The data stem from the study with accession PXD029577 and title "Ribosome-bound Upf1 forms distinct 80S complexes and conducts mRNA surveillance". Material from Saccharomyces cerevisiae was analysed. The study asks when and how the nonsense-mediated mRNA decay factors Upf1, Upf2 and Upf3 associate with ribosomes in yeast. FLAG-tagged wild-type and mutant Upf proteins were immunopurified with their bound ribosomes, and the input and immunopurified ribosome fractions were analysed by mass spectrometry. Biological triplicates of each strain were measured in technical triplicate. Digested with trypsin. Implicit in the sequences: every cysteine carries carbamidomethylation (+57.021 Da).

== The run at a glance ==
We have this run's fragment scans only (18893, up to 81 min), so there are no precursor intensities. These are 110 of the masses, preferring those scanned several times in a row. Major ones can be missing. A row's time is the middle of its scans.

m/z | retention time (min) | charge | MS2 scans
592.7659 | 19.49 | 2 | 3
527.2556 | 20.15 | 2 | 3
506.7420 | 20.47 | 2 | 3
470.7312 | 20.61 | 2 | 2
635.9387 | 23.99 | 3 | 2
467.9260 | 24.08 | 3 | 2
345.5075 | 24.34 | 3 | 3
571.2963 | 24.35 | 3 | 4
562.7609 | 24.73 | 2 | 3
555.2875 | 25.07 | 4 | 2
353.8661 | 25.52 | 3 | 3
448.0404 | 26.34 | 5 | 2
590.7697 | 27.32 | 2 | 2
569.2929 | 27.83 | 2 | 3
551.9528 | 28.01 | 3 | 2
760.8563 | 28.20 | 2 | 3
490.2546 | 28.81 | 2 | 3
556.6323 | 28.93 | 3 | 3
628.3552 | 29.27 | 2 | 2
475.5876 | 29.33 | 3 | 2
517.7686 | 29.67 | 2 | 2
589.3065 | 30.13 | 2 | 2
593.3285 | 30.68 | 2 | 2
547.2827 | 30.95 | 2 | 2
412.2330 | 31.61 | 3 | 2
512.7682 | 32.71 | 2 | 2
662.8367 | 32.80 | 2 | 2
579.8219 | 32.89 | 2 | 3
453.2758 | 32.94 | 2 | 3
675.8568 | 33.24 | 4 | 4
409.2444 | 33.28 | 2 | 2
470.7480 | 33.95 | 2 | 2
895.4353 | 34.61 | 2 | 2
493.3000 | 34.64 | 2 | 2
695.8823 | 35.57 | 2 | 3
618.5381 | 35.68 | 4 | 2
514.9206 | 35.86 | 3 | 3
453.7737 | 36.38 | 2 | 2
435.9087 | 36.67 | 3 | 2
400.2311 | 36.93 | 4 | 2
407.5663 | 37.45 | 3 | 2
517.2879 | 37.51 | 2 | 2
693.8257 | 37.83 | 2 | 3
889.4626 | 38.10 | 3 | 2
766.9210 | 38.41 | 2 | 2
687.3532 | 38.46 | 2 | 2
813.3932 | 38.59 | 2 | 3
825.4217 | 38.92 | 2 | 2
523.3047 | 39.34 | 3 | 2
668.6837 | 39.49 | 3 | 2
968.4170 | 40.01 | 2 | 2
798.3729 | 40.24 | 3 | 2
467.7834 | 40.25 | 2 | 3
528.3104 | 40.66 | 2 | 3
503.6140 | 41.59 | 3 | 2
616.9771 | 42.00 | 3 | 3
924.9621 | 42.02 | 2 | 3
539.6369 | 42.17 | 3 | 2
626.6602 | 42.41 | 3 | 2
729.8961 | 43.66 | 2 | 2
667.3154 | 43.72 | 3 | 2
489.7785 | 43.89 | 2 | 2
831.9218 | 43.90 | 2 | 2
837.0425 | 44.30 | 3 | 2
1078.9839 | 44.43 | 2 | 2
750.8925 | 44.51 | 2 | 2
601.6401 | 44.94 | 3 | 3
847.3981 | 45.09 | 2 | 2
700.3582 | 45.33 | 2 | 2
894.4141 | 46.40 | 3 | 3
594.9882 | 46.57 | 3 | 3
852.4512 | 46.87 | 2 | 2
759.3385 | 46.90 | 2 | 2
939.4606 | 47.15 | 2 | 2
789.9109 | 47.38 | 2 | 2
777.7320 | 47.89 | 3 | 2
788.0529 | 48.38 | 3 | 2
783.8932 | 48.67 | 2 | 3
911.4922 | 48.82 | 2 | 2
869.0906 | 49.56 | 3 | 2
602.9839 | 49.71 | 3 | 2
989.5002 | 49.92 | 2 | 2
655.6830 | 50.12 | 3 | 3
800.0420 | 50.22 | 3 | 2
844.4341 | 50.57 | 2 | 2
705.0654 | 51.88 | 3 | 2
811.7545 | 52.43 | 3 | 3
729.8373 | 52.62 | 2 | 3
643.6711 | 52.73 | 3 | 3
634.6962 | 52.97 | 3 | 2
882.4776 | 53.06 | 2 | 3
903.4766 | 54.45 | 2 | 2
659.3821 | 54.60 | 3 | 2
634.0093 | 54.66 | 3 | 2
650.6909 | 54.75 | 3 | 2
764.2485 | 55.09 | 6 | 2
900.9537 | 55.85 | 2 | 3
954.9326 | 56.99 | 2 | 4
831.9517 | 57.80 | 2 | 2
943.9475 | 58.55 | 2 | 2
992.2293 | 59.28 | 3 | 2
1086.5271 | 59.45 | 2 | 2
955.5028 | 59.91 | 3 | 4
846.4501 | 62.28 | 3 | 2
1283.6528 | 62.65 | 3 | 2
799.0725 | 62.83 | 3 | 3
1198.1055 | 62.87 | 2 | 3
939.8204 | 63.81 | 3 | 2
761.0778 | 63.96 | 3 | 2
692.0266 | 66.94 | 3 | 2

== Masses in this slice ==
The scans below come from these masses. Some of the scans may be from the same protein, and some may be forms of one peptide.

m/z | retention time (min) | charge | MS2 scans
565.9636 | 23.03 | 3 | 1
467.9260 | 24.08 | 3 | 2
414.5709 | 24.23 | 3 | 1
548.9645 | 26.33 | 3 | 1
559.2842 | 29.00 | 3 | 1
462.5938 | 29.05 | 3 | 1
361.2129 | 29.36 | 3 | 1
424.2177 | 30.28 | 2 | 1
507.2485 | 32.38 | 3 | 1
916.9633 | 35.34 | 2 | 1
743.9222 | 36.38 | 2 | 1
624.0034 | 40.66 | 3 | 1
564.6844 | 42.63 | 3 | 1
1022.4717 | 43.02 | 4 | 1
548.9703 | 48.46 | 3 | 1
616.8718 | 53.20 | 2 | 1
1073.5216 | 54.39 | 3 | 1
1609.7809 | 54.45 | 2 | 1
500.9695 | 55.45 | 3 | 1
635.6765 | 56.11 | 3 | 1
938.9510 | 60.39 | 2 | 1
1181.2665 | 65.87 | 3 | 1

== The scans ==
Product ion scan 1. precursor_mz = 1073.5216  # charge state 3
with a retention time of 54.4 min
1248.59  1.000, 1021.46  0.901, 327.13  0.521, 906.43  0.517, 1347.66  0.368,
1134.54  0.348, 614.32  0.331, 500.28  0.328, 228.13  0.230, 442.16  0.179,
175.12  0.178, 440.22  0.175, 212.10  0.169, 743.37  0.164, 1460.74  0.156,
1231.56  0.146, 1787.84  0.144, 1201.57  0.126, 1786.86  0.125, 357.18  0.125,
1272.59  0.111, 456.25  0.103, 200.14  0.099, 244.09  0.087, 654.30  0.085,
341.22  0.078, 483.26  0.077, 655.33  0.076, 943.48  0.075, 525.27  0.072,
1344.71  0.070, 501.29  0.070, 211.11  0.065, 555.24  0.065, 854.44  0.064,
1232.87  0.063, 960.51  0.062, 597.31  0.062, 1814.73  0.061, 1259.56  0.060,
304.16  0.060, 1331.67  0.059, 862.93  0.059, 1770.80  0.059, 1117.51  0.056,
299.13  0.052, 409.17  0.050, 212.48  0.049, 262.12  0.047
Annotated peaks:
y1+: 175.12
a2+: 200.14
b2-NH3+: 211.11
int(PN): 212.10
b2+: 228.13
int(NE): 244.09
int(FN): 262.12
y2+: 304.16
int(DPN): 327.13
b3+: 341.22
int(QLD): 357.18
int(PNDL): 440.22
int(DPND): 442.16
b4+: 456.25
y4-NH3+: 483.26
y4+: 500.28
y5+: 614.32
y6+: 743.37
y7+: 906.43
y8+: 1021.46
y9-NH3+: 1117.51
y9+: 1134.54
y10-NH3+: 1231.56
y10+: 1248.59
y11+: 1347.66
y12+: 1460.74
y15+: 1786.86
Suggested sequence: VQLDSVTFNELADPNDLVNIDYENPVER 0.99

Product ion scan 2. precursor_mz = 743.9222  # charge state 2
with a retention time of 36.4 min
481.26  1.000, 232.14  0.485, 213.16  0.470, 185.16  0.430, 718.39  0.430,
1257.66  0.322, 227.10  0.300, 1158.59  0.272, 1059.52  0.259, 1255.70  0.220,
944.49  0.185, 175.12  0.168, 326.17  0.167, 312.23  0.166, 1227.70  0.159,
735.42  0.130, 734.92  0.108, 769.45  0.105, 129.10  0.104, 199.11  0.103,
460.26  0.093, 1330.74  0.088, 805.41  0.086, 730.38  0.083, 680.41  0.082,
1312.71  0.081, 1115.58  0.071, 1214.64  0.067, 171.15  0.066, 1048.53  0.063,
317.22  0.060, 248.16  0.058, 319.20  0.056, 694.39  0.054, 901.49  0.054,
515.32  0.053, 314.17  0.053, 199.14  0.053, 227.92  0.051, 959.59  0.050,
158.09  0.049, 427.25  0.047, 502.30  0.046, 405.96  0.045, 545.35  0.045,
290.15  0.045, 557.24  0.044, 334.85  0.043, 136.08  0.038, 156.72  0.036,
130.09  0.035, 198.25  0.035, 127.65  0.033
Annotated peaks:
y1-NH3+: 158.09
int(VV-CO): 171.15
y1+: 175.12
a2+: 185.16
int(VV): 199.14
b2+: 213.16
y2+: 232.14
b3+: 312.23
int(VVD): 314.17
y8++: 481.26
y12++: 694.39
y6+: 718.39
precursor-H2O++: 734.92
precursor-NH3++: 735.42
b7+: 769.45
y8-NH3+: 944.49
y9-NH3+: 1059.52
y10-NH3+: 1158.59
a11+: 1227.70
b11+: 1255.70
y11-NH3+: 1257.66
b12+: 1312.71
Suggested sequence: VIVVDSRPLFEGR 0.99

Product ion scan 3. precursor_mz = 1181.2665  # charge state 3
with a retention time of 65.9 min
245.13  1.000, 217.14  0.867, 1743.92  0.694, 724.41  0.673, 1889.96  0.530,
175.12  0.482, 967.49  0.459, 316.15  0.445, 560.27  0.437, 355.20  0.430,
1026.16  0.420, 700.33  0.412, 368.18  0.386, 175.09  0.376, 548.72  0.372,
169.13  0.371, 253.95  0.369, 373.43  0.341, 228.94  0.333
Annotated peaks:
y1+: 175.12
a2+: 217.14
b2+: 245.13
int(SEV): 316.15
int(PSVA): 355.20
y6+: 724.41
y8+: 967.49
y16+: 1889.96
Suggested sequence: IMISEVPSVAAEYVYFFNNTSVIQDEVLAHR 0.60

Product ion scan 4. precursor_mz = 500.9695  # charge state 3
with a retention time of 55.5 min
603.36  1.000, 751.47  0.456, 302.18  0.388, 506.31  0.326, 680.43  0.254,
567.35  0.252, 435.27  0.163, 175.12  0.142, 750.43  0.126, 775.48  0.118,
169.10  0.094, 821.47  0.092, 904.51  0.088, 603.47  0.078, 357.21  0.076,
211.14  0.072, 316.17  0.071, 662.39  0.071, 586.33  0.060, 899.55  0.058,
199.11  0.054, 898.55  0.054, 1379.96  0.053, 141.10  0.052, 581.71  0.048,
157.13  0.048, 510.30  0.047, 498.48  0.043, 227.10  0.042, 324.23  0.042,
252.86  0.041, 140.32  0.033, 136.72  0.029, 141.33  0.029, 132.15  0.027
Annotated peaks:
int(PA-CO): 141.10
int(PA): 169.10
y1+: 175.12
int(PL): 211.14
y5++: 302.18
int(AFP): 316.17
int(PLL): 324.23
b3+: 357.21
y3+: 435.27
y4+: 506.31
b5+: 567.35
y5-NH3+: 586.33
y5+: 603.36
b6+: 680.43
y6+: 750.43
b7+: 751.47
y7+: 821.47
b8+: 898.55
b8+ isotope: 899.55
Suggested sequence: KLDPLLAFPAFLR 0.99

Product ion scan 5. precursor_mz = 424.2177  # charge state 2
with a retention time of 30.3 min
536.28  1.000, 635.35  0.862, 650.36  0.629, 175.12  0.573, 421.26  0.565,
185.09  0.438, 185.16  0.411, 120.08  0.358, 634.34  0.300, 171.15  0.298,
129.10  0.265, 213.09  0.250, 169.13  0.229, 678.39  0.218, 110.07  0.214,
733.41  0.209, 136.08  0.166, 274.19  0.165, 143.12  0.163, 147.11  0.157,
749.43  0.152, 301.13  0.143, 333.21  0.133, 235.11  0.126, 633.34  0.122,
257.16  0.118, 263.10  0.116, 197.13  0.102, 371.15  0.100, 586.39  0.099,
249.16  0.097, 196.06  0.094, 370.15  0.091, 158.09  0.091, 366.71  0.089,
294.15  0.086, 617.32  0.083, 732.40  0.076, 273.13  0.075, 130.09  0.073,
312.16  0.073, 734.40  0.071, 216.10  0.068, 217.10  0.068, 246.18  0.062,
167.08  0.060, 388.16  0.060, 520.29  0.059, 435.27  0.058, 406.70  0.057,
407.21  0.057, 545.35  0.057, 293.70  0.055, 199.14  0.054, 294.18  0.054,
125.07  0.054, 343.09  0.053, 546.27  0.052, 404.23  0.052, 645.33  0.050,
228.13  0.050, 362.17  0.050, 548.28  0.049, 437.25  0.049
Annotated peaks:
imm F: 120.08
y1-NH3+: 158.09
int(PV-CO): 169.13
y1+: 175.12
a2+: 185.09
int(PV): 197.13
b2+: 213.09
int(DF-CO): 235.11
y2-NH3+: 257.16
int(DF): 263.10
y2+: 274.19
b3-H2O+: 294.15
b3+: 312.16
int(VDF): 362.17
y6++: 366.71
y3-NH3+: 404.23
y3+: 421.26
y4+: 536.28
y5+: 635.35
y6+: 732.40
Suggested sequence: DPVDFVR 0.99

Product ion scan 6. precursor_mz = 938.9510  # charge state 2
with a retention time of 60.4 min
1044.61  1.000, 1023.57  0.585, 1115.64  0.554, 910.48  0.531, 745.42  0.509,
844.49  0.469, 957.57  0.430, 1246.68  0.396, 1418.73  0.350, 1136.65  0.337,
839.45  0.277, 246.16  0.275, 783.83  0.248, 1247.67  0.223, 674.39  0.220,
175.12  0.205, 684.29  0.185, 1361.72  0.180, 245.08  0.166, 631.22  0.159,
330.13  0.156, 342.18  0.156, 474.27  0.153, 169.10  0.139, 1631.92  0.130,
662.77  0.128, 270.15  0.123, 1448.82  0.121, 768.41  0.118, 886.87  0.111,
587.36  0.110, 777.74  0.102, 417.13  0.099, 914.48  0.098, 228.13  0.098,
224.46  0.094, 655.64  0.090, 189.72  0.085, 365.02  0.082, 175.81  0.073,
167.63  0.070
Annotated peaks:
y1+: 175.12
int(DE): 245.08
y2+: 246.16
b3+: 330.13
int(DDEG): 417.13
y4+: 474.27
y5+: 587.36
b6+: 631.22
y6+: 674.39
y7+: 745.42
y8+: 844.49
y9+: 957.57
y10+: 1044.61
y11+: 1115.64
y12+: 1246.68
y13+: 1361.72
y14+: 1418.73
Suggested sequence: VDDEGDMASLVASIVEAR 0.99

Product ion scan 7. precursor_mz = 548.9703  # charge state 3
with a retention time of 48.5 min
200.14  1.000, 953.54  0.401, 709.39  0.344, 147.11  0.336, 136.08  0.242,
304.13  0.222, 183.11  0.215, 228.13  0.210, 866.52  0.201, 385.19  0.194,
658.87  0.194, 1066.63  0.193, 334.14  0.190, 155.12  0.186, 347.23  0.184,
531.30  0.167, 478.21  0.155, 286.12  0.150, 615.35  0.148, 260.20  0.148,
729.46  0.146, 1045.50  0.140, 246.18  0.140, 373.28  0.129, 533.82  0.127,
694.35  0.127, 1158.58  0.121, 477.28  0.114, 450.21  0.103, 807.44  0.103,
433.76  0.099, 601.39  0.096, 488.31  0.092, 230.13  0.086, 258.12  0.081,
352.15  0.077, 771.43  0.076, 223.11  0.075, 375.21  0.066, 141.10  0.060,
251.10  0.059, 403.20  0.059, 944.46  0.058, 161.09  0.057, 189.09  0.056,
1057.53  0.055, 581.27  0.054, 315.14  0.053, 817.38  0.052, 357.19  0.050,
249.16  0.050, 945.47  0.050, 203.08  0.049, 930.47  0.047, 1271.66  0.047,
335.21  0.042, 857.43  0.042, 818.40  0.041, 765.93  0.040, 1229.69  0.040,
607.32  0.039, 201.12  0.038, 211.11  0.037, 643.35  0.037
Annotated peaks:
imm Y: 136.08
y1+: 147.11
int(TS-CO): 161.09
int(LS-H2O): 183.11
int(TS): 189.09
a2+: 200.14
int(LS): 201.12
b2-NH3+: 211.11
int(SY-CO): 223.11
b2+: 228.13
int(SY): 251.10
y2+: 260.20
int(TSY-H2O): 334.14
int(TSY): 352.15
y3+: 373.28
y7++: 433.76
b8-NH3++: 450.21
y8++: 477.28
y4+: 488.31
y9++: 533.82
y5+: 601.39
y10++: 615.35
y11++: 658.87
y12++: 709.39
y6+: 729.46
y13++: 765.93
y7+: 866.52
y8+: 953.54
y9+: 1066.63
y10+: 1229.69
Suggested sequence: NLTSYLSHQIDLLK 0.99

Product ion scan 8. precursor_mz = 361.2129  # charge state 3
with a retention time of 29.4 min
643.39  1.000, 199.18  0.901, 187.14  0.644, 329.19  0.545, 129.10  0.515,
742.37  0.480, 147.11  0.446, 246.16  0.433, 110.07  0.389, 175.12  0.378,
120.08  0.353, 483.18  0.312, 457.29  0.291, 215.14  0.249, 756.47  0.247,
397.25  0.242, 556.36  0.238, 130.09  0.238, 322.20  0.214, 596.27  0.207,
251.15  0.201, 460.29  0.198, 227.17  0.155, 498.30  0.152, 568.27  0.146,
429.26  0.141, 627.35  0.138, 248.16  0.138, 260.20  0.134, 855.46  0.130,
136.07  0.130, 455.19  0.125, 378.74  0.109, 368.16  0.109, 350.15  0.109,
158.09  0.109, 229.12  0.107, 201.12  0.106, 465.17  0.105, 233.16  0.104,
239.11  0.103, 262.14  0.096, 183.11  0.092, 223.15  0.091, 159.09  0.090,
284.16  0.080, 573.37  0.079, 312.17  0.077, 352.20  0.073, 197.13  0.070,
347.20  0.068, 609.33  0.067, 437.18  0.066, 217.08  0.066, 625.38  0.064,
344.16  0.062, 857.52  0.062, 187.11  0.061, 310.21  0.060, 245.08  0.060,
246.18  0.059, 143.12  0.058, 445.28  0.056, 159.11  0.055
Annotated peaks:
imm H: 110.07
y1-H2O+: 129.10
y1-NH3+: 130.09
y1+: 147.11
a2+: 199.18
b2+: 227.17
y2+: 260.20
int(ETH-H2O): 350.15
int(THL): 352.20
int(ETH): 368.16
y3+: 397.25
int(DETH): 483.18
y4+: 498.30
y5-H2O+: 609.33
y5+: 627.35
y6+: 742.37
y7+: 855.46
Suggested sequence: ILLDETHLK 0.99
Apparently also in the isolation window: LLTLSVKPGR (3+), giving y1+ 175.12, y3+ 329.19, y4+ 457.29, y5+ 556.36, y6+ 643.39, y7+ 756.47, y8+ 857.52

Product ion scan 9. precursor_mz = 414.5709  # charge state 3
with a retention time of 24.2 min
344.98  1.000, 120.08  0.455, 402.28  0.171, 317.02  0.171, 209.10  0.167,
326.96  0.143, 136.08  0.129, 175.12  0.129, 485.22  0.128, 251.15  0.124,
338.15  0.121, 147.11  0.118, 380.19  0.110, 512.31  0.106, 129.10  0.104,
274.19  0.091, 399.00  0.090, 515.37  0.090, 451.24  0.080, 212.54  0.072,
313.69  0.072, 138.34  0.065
Annotated peaks:
imm F: 120.08
y1-H2O+: 129.10
y1+: 147.11
int(AHE): 338.15
y3+: 402.28
int(AHEI): 451.24
b4+: 485.22
y8++: 512.31
y4+: 515.37
Suggested sequence: FAHEIELVRK 0.99

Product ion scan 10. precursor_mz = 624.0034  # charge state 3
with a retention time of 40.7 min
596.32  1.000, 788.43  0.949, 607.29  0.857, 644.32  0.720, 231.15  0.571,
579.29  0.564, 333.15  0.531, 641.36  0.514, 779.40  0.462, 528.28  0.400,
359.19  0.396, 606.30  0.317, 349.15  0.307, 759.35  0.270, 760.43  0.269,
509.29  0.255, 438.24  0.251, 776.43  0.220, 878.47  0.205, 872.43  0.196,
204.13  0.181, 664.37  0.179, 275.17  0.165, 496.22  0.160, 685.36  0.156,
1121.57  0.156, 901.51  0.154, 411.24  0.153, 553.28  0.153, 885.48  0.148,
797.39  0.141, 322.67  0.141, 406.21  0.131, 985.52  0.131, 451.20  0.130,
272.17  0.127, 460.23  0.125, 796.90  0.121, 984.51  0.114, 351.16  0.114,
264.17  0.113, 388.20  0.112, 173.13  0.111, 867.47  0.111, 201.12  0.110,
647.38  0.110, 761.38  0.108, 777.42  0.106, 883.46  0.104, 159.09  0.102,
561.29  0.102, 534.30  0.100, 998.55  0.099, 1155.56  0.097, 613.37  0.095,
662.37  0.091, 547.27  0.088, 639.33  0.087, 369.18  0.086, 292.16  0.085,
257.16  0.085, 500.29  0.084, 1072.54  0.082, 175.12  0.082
Annotated peaks:
imm W: 159.09
a2+: 272.17
y6++: 322.67
y3+: 359.19
b3-NH3+: 411.24
y5+: 547.27
y6+: 644.32
b11++: 662.37
b5+: 685.36
y7+: 759.35
b7-H2O+: 867.47
y8+: 872.43
b7+: 885.48
y9+: 985.52
b8+: 998.55
y10+: 1072.54
Suggested sequence: WLKQEISLIDPSTPDK 0.99

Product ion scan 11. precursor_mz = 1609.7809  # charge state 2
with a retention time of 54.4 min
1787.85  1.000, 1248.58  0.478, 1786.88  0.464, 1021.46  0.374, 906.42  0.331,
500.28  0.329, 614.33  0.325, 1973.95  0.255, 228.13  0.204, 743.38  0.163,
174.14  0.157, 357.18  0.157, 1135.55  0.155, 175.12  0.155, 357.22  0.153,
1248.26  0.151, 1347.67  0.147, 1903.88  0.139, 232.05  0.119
Same neutral mass as scan 1, at another charge and at about the same time. Recurring here: that scan's y1+, y4+, y5+, y7+, y8+, y10+, y11+ and y15+.
Annotated peaks:
y1+: 175.12
b2+: 228.13
int(QLD): 357.18
y4+: 500.28
y5+: 614.33
b7+: 743.38
y7+: 906.42
y8+: 1021.46
y10+: 1248.58
y11+: 1347.67
y15+: 1786.88
Suggested sequence: VQLDSVTFNELADPNDLVNIDYENPVER 0.90

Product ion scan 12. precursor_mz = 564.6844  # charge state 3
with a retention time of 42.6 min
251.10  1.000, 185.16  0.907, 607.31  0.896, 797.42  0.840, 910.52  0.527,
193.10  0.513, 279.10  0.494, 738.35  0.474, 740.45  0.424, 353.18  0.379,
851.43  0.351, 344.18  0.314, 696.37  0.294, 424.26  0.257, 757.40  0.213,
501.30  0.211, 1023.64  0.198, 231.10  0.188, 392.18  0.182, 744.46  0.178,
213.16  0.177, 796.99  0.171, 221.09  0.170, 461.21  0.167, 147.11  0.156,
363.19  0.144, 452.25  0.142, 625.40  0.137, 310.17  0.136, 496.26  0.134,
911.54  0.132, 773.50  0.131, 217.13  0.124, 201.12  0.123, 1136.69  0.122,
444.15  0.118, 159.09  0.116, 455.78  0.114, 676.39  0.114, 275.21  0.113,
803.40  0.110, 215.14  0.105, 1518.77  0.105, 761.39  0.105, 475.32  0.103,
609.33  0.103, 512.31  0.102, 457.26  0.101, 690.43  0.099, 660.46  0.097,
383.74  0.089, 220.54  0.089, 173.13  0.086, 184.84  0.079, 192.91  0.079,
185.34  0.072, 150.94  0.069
Annotated peaks:
y1+: 147.11
a2+: 185.16
b2+: 213.16
y2+: 275.21
int(LTE): 344.18
y8++: 455.78
int(LTEL): 457.26
y4+: 475.32
y9++: 512.31
y11++: 625.40
y13++: 740.45
y7+: 773.50
y14++: 796.99
y9+: 1023.64
Suggested sequence: VLTELLLHNAISLKK 0.99

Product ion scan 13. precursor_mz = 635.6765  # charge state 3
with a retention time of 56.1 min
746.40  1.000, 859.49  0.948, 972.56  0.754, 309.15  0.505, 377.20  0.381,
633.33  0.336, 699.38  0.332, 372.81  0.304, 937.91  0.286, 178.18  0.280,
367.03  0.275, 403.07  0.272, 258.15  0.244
Annotated peaks:
y2-H2O+: 258.15
y3+: 377.20
y5+: 633.33
b7+: 699.38
y6+: 746.40
y7+: 859.49
y8+: 972.56
Suggested sequence: QAAMIALSM[Oxidation]ILIQQTEK 0.70 or QAAM[Oxidation]IALSMILIQQTEK 0.20

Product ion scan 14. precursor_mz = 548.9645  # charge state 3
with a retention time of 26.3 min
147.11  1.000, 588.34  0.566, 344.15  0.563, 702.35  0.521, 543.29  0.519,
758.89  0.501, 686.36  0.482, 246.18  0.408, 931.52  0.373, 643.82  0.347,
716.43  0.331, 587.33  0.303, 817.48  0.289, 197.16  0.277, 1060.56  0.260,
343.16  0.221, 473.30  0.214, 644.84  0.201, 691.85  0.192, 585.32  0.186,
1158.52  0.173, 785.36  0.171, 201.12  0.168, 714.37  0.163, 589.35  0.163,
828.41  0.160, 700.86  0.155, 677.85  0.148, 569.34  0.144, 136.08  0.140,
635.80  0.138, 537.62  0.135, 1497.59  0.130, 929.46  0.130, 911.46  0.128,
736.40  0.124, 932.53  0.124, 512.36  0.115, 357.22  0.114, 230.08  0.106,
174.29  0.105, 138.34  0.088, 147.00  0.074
Annotated peaks:
y1+: 147.11
int(DN): 230.08
y2+: 246.18
int(DNL): 343.16
int(LDD): 344.15
b3+: 357.22
y4+: 473.30
precursor-NH3+++: 543.29
b5+: 585.32
y10++: 587.33
y5+: 588.34
b11++: 643.82
y11++: 644.84
b12-NH3++: 691.85
y12++: 702.35
b6+: 714.37
y6+: 716.43
y13++: 758.89
y7+: 817.48
b7+: 828.41
b8+: 929.46
y8+: 931.52
y9+: 1060.56
Suggested sequence: KLDDLENTKDNLVK 0.99

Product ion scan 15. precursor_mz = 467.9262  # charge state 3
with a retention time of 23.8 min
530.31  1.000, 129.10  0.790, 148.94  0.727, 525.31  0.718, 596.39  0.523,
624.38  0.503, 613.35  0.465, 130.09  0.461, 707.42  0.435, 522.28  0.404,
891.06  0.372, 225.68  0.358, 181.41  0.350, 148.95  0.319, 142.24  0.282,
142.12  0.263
Annotated peaks:
b10++: 522.28
b5+: 525.31
y5+: 530.31
a6+: 596.39
b6+: 624.38
b7-H2O+: 707.42
Suggested sequence: ARPLSVTM[Oxidation]GNAIR 0.90

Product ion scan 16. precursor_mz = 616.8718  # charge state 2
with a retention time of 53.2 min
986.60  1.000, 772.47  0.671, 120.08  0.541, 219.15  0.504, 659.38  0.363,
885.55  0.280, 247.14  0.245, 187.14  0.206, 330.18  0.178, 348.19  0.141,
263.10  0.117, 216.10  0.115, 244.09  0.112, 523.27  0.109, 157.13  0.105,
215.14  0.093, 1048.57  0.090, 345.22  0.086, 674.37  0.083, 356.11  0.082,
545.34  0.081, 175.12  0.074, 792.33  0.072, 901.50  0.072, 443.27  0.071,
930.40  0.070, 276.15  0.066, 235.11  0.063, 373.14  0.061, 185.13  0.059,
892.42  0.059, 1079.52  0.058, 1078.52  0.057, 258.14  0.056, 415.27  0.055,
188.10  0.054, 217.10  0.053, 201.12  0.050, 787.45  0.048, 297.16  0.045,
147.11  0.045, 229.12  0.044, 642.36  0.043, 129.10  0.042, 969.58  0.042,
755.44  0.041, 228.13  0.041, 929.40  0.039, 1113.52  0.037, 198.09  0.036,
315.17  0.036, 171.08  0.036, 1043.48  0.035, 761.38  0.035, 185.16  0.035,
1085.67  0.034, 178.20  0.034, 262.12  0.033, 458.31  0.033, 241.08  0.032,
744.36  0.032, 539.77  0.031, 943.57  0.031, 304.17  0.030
Annotated peaks:
imm F: 120.08
y1+: 175.12
int(TI-CO): 187.14
int(VT): 201.12
int(TI): 215.14
a2+: 219.15
int(LN): 228.13
b2+: 247.14
int(SLG): 258.14
int(LNS-H2O): 297.16
int(LNS): 315.17
b3-H2O+: 330.18
y3+: 345.22
b3+: 348.19
b4-H2O+: 443.27
y4+: 458.31
y5+: 545.34
y6-NH3+: 642.36
y6+: 659.38
y7-NH3+: 755.44
y7+: 772.47
y8+: 885.55
y9+: 986.60
y10+: 1085.67
Suggested sequence: FVTILNSLGLR 0.99

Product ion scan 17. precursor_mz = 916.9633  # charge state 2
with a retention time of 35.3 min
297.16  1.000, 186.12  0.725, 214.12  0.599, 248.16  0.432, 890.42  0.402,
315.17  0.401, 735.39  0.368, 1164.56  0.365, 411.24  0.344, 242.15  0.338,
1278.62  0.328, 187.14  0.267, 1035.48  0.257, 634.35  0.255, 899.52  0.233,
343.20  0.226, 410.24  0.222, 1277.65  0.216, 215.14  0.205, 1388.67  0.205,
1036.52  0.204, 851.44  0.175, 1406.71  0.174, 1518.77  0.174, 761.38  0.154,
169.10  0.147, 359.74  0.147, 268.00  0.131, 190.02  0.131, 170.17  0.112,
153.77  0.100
Annotated peaks:
a2+: 186.12
int(TI-CO): 187.14
b2+: 214.12
int(TI): 215.14
int(IQ): 242.15
y2+: 248.16
b3-H2O+: 297.16
b3+: 315.17
int(TIQ): 343.20
b4-H2O+: 410.24
y6+: 634.35
y7+: 735.39
y16-NH3++: 851.44
y10+: 1035.48
y11+: 1164.56
y13-NH3+: 1388.67
y14+: 1518.77
Suggested sequence: NVTIQLENADTGTLDTK 0.90

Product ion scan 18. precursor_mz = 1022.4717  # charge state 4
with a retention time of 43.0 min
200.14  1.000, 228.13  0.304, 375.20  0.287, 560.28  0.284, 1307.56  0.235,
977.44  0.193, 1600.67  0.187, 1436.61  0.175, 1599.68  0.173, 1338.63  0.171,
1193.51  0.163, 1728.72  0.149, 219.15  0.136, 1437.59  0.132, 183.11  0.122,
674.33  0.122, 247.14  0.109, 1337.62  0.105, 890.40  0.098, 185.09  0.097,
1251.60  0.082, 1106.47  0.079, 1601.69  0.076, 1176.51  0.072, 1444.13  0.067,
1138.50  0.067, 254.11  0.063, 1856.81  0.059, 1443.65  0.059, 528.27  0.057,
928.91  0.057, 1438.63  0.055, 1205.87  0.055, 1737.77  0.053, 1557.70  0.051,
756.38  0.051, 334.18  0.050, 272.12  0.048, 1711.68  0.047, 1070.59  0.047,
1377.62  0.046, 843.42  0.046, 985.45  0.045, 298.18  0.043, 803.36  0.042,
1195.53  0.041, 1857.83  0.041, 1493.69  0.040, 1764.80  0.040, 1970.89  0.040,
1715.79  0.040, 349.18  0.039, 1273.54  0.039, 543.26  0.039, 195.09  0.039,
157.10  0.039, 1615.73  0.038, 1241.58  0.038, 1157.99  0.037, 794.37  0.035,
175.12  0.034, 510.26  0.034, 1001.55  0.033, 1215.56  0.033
Annotated peaks:
int(SP-CO): 157.10
y1+: 175.12
int(SP): 185.09
a2+: 200.14
int(FV-CO): 219.15
b2+: 228.13
int(FV): 247.14
int(PSL): 298.18
int(FVS): 334.18
y3+: 349.18
b3+: 375.20
int(PSLTE): 528.27
y5-NH3+: 543.26
y5+: 560.28
y6+: 674.33
y7+: 803.36
y8+: 890.40
y16++: 928.91
y9+: 977.44
y17++: 985.45
y10+: 1106.47
b30+++: 1138.50
b31+++: 1176.51
y11+: 1193.51
y12+: 1307.56
y13+: 1436.61
y14+: 1599.68
y15-NH3+: 1711.68
y15+: 1728.72
y16+: 1856.81
Suggested sequence: NIFVSPSLTEIDKVDDNDDLKEYENSESSENPNSSR 0.90

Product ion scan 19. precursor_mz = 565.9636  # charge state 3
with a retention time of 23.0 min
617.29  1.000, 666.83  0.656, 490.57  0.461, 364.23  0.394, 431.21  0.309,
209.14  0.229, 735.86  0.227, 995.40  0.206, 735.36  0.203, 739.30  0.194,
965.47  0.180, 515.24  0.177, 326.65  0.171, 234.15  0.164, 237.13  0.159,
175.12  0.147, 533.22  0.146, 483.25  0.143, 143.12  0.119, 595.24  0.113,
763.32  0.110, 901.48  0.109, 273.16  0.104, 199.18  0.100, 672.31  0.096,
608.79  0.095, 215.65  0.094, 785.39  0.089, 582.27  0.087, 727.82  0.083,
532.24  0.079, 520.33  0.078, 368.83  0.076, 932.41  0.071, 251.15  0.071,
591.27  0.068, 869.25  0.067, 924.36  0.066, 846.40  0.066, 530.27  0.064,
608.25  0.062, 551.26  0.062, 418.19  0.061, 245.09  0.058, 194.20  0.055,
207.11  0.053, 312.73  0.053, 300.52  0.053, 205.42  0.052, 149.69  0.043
Annotated peaks:
y1+: 175.12
a2+: 199.18
int(HV-CO): 209.14
y3++: 215.65
int(HV): 237.13
int(LH): 251.15
y4++: 273.16
b3+: 364.23
y7++: 431.21
y13+++: 490.57
y9++: 532.24
y11++: 617.29
y12++: 666.83
y13++: 735.36
y13++ isotope: 735.86
Suggested sequence: LLHVAVSDSNDDVRR 0.99
Apparently also in the isolation window: GGGHHSFEDAHTPM[Oxidation]LQM[Oxidation]YSK (4+), giving y2+ 234.15, b6+ 533.22, y5+ 672.31, b9+ 924.36, b10+ 995.40

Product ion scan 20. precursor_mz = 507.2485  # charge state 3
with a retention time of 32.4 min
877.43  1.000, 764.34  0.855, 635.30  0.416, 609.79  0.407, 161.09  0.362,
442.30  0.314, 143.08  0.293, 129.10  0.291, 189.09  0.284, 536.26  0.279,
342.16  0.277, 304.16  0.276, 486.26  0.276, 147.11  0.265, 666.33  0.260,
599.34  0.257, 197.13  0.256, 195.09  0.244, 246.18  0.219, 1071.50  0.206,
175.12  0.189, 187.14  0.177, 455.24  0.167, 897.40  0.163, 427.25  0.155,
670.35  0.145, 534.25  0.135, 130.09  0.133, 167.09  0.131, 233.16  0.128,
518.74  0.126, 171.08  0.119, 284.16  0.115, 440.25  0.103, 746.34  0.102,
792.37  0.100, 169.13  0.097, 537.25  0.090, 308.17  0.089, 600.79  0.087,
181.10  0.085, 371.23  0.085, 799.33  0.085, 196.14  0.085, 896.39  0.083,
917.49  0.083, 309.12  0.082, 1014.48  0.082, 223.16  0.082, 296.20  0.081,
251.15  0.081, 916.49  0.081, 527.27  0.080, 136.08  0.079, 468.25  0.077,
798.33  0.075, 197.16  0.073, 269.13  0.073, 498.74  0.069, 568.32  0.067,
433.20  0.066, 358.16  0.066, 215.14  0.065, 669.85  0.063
Annotated peaks:
a2+: 161.09
int(GH-CO): 167.09
b2-H2O+: 171.08
y1+: 175.12
int(TL-CO): 187.14
b2+: 189.09
int(GH): 195.09
int(TL-H2O): 197.13
int(TL): 215.14
int(HL-CO): 223.16
int(HL): 251.15
b3-H2O+: 284.16
y2+: 304.16
int(GHL): 308.17
int(FGH): 342.16
y3+: 433.20
int(LFGH): 455.24
y8-H2O++: 498.74
y4+: 534.25
y9++: 536.26
y10-H2O++: 600.79
y10++: 609.79
y5+: 635.30
y11++: 666.33
y6-H2O+: 746.34
y6+: 764.34
y7+: 877.43
y8+: 1014.48
y9+: 1071.50
Suggested sequence: STLFGHLETTEER 0.99

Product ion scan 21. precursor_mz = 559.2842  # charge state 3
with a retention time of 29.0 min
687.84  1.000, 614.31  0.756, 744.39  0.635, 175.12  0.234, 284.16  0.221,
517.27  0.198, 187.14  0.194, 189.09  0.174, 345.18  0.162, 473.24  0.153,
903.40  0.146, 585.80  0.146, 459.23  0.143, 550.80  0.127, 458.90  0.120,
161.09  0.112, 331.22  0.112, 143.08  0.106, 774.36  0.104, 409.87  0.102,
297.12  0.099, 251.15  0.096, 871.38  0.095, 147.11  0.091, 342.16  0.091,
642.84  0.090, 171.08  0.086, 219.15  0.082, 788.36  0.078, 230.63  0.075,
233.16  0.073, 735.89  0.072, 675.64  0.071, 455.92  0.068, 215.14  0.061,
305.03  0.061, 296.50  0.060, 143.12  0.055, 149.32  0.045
Relative to scan 20, the neutral mass is about 156.11 Da heavier. Shared peaks include that scan's b2+ and y1+. Shifted by that mass, divided by the ion's charge: scan 20's y9++ to 614.31 (y10++ here), y10++ to 687.84 (y11++ here), y11++ to 744.39 (y12++ here).
Annotated peaks:
a2+: 161.09
b2-H2O+: 171.08
y1+: 175.12
int(TL-CO): 187.14
b2+: 189.09
int(TL): 215.14
y3++: 230.63
int(HL): 251.15
b3-H2O+: 284.16
y2+: 331.22
int(FGH): 342.16
y11+++: 458.90
y11+++ isotope: 459.23
y8++: 517.27
y9++: 585.80
y10++: 614.31
y11++: 687.84
y12++: 744.39
y6-NH3+: 774.36
Suggested sequence: STLFGHLETTEERR 0.99

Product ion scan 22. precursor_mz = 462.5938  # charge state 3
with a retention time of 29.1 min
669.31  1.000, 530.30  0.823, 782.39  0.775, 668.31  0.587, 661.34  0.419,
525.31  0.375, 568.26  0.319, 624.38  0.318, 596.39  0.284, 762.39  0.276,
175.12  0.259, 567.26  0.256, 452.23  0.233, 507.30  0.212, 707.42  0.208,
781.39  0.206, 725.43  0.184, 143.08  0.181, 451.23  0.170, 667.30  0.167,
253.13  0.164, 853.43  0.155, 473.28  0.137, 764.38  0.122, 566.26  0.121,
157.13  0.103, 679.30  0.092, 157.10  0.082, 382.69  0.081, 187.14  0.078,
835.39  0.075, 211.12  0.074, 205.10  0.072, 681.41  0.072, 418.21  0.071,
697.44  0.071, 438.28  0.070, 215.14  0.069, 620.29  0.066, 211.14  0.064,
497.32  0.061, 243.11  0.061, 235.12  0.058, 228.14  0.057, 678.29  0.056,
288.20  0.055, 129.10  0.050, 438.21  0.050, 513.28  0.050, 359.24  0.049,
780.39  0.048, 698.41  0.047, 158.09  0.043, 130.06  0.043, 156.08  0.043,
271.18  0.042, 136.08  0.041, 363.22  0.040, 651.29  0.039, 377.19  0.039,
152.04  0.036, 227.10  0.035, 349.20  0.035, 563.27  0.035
Relative to scan 15, this peptide measures about 16.00 Da lighter. Recurring here: that scan's b5+, b6+ and y5+.
Annotated peaks:
y1-NH3+: 158.09
y1+: 175.12
b2-NH3+: 211.12
b2+: 228.14
int(GNA): 243.11
y2-NH3+: 271.18
y2+: 288.20
y3+: 359.24
b7++: 363.22
b4+: 438.28
y4+: 473.28
a5+: 497.32
b5-H2O+: 507.30
y5-NH3+: 513.28
b5+: 525.31
y5+: 530.30
a6+: 596.39
b6+: 624.38
y6+: 661.34
a7+: 697.44
b7-H2O+: 707.42
b7+: 725.43
y7+: 762.39
Suggested sequence: ARPLSVTMGNAIR 0.99

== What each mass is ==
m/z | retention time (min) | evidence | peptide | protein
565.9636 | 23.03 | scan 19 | LLHVAVSDSNDDVRR | RPN2
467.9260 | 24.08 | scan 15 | ARPLSVTM[Oxidation]GNAIR | GCD2
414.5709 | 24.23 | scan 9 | FAHEIELVRK | DPS1
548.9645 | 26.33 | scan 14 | KLDDLENTKDNLVK | SMC1
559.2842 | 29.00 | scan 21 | STLFGHLETTEERR | GCD2
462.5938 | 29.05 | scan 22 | ARPLSVTMGNAIR | GCD2
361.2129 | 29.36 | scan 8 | ILLDETHLK | SSL1
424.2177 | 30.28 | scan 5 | DPVDFVR | RPN2
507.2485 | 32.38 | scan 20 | STLFGHLETTEER | GCD2
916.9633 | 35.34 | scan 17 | NVTIQLENADTGTLDTK | RPN2
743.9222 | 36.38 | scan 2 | VIVVDSRPLFEGR | GCD2
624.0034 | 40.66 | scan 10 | WLKQEISLIDPSTPDK | GCD2
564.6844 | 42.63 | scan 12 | VLTELLLHNAISLKK | GCD2
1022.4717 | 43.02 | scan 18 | NIFVSPSLTEIDKVDDNDDLKEYENSESSENPNSSR | TAT1
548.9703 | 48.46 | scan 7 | NLTSYLSHQIDLLK | GCD2
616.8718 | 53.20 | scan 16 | FVTILNSLGLR | SUR1
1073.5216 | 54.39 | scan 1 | VQLDSVTFNELADPNDLVNIDYENPVER | GCD2
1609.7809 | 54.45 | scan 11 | VQLDSVTFNELADPNDLVNIDYENPVER | GCD2
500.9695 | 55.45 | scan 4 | KLDPLLAFPAFLR | SUR1
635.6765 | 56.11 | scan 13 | QAAMIALSM[Oxidation]ILIQQTEK (site uncertain) | RPN2
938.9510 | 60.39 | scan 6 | VDDEGDMASLVASIVEAR | SSL1
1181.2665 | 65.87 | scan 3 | IMISEVPSVAAEYVYFFNNTSVIQDEVLAHR (uncertain) | RPC40, if the peptide is right

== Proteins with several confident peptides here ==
- Scans 1, 2, 7, 10, 11, 12, 15, 20, 21 and 22: 8 peptides of Translation initiation factor eIF2B subunit delta (GCD2, P12754). These scans cover residues 106-119, 318-331, 333-361, 408-422, 426-438 and 516-543 of its 651 residues.
- Scans 4 and 16: 2 peptides of Mannosyl phosphorylinositol ceramide synthase SUR1 (SUR1, P33300). These scans cover residues 146-158 and 312-322 of its 382 residues.
- Scans 5, 13, 17 and 19: 4 peptides of 26S proteasome regulatory subunit RPN2 (RPN2, P32565). These scans cover residues 571-585, 647-670 and 712-728 of its 945 residues.
- Scans 6 and 8: 2 peptides of General transcription and DNA repair factor IIH subunit SSL1 (SSL1, Q04673). These scans cover residues 89-106 and 290-298 of its 461 residues.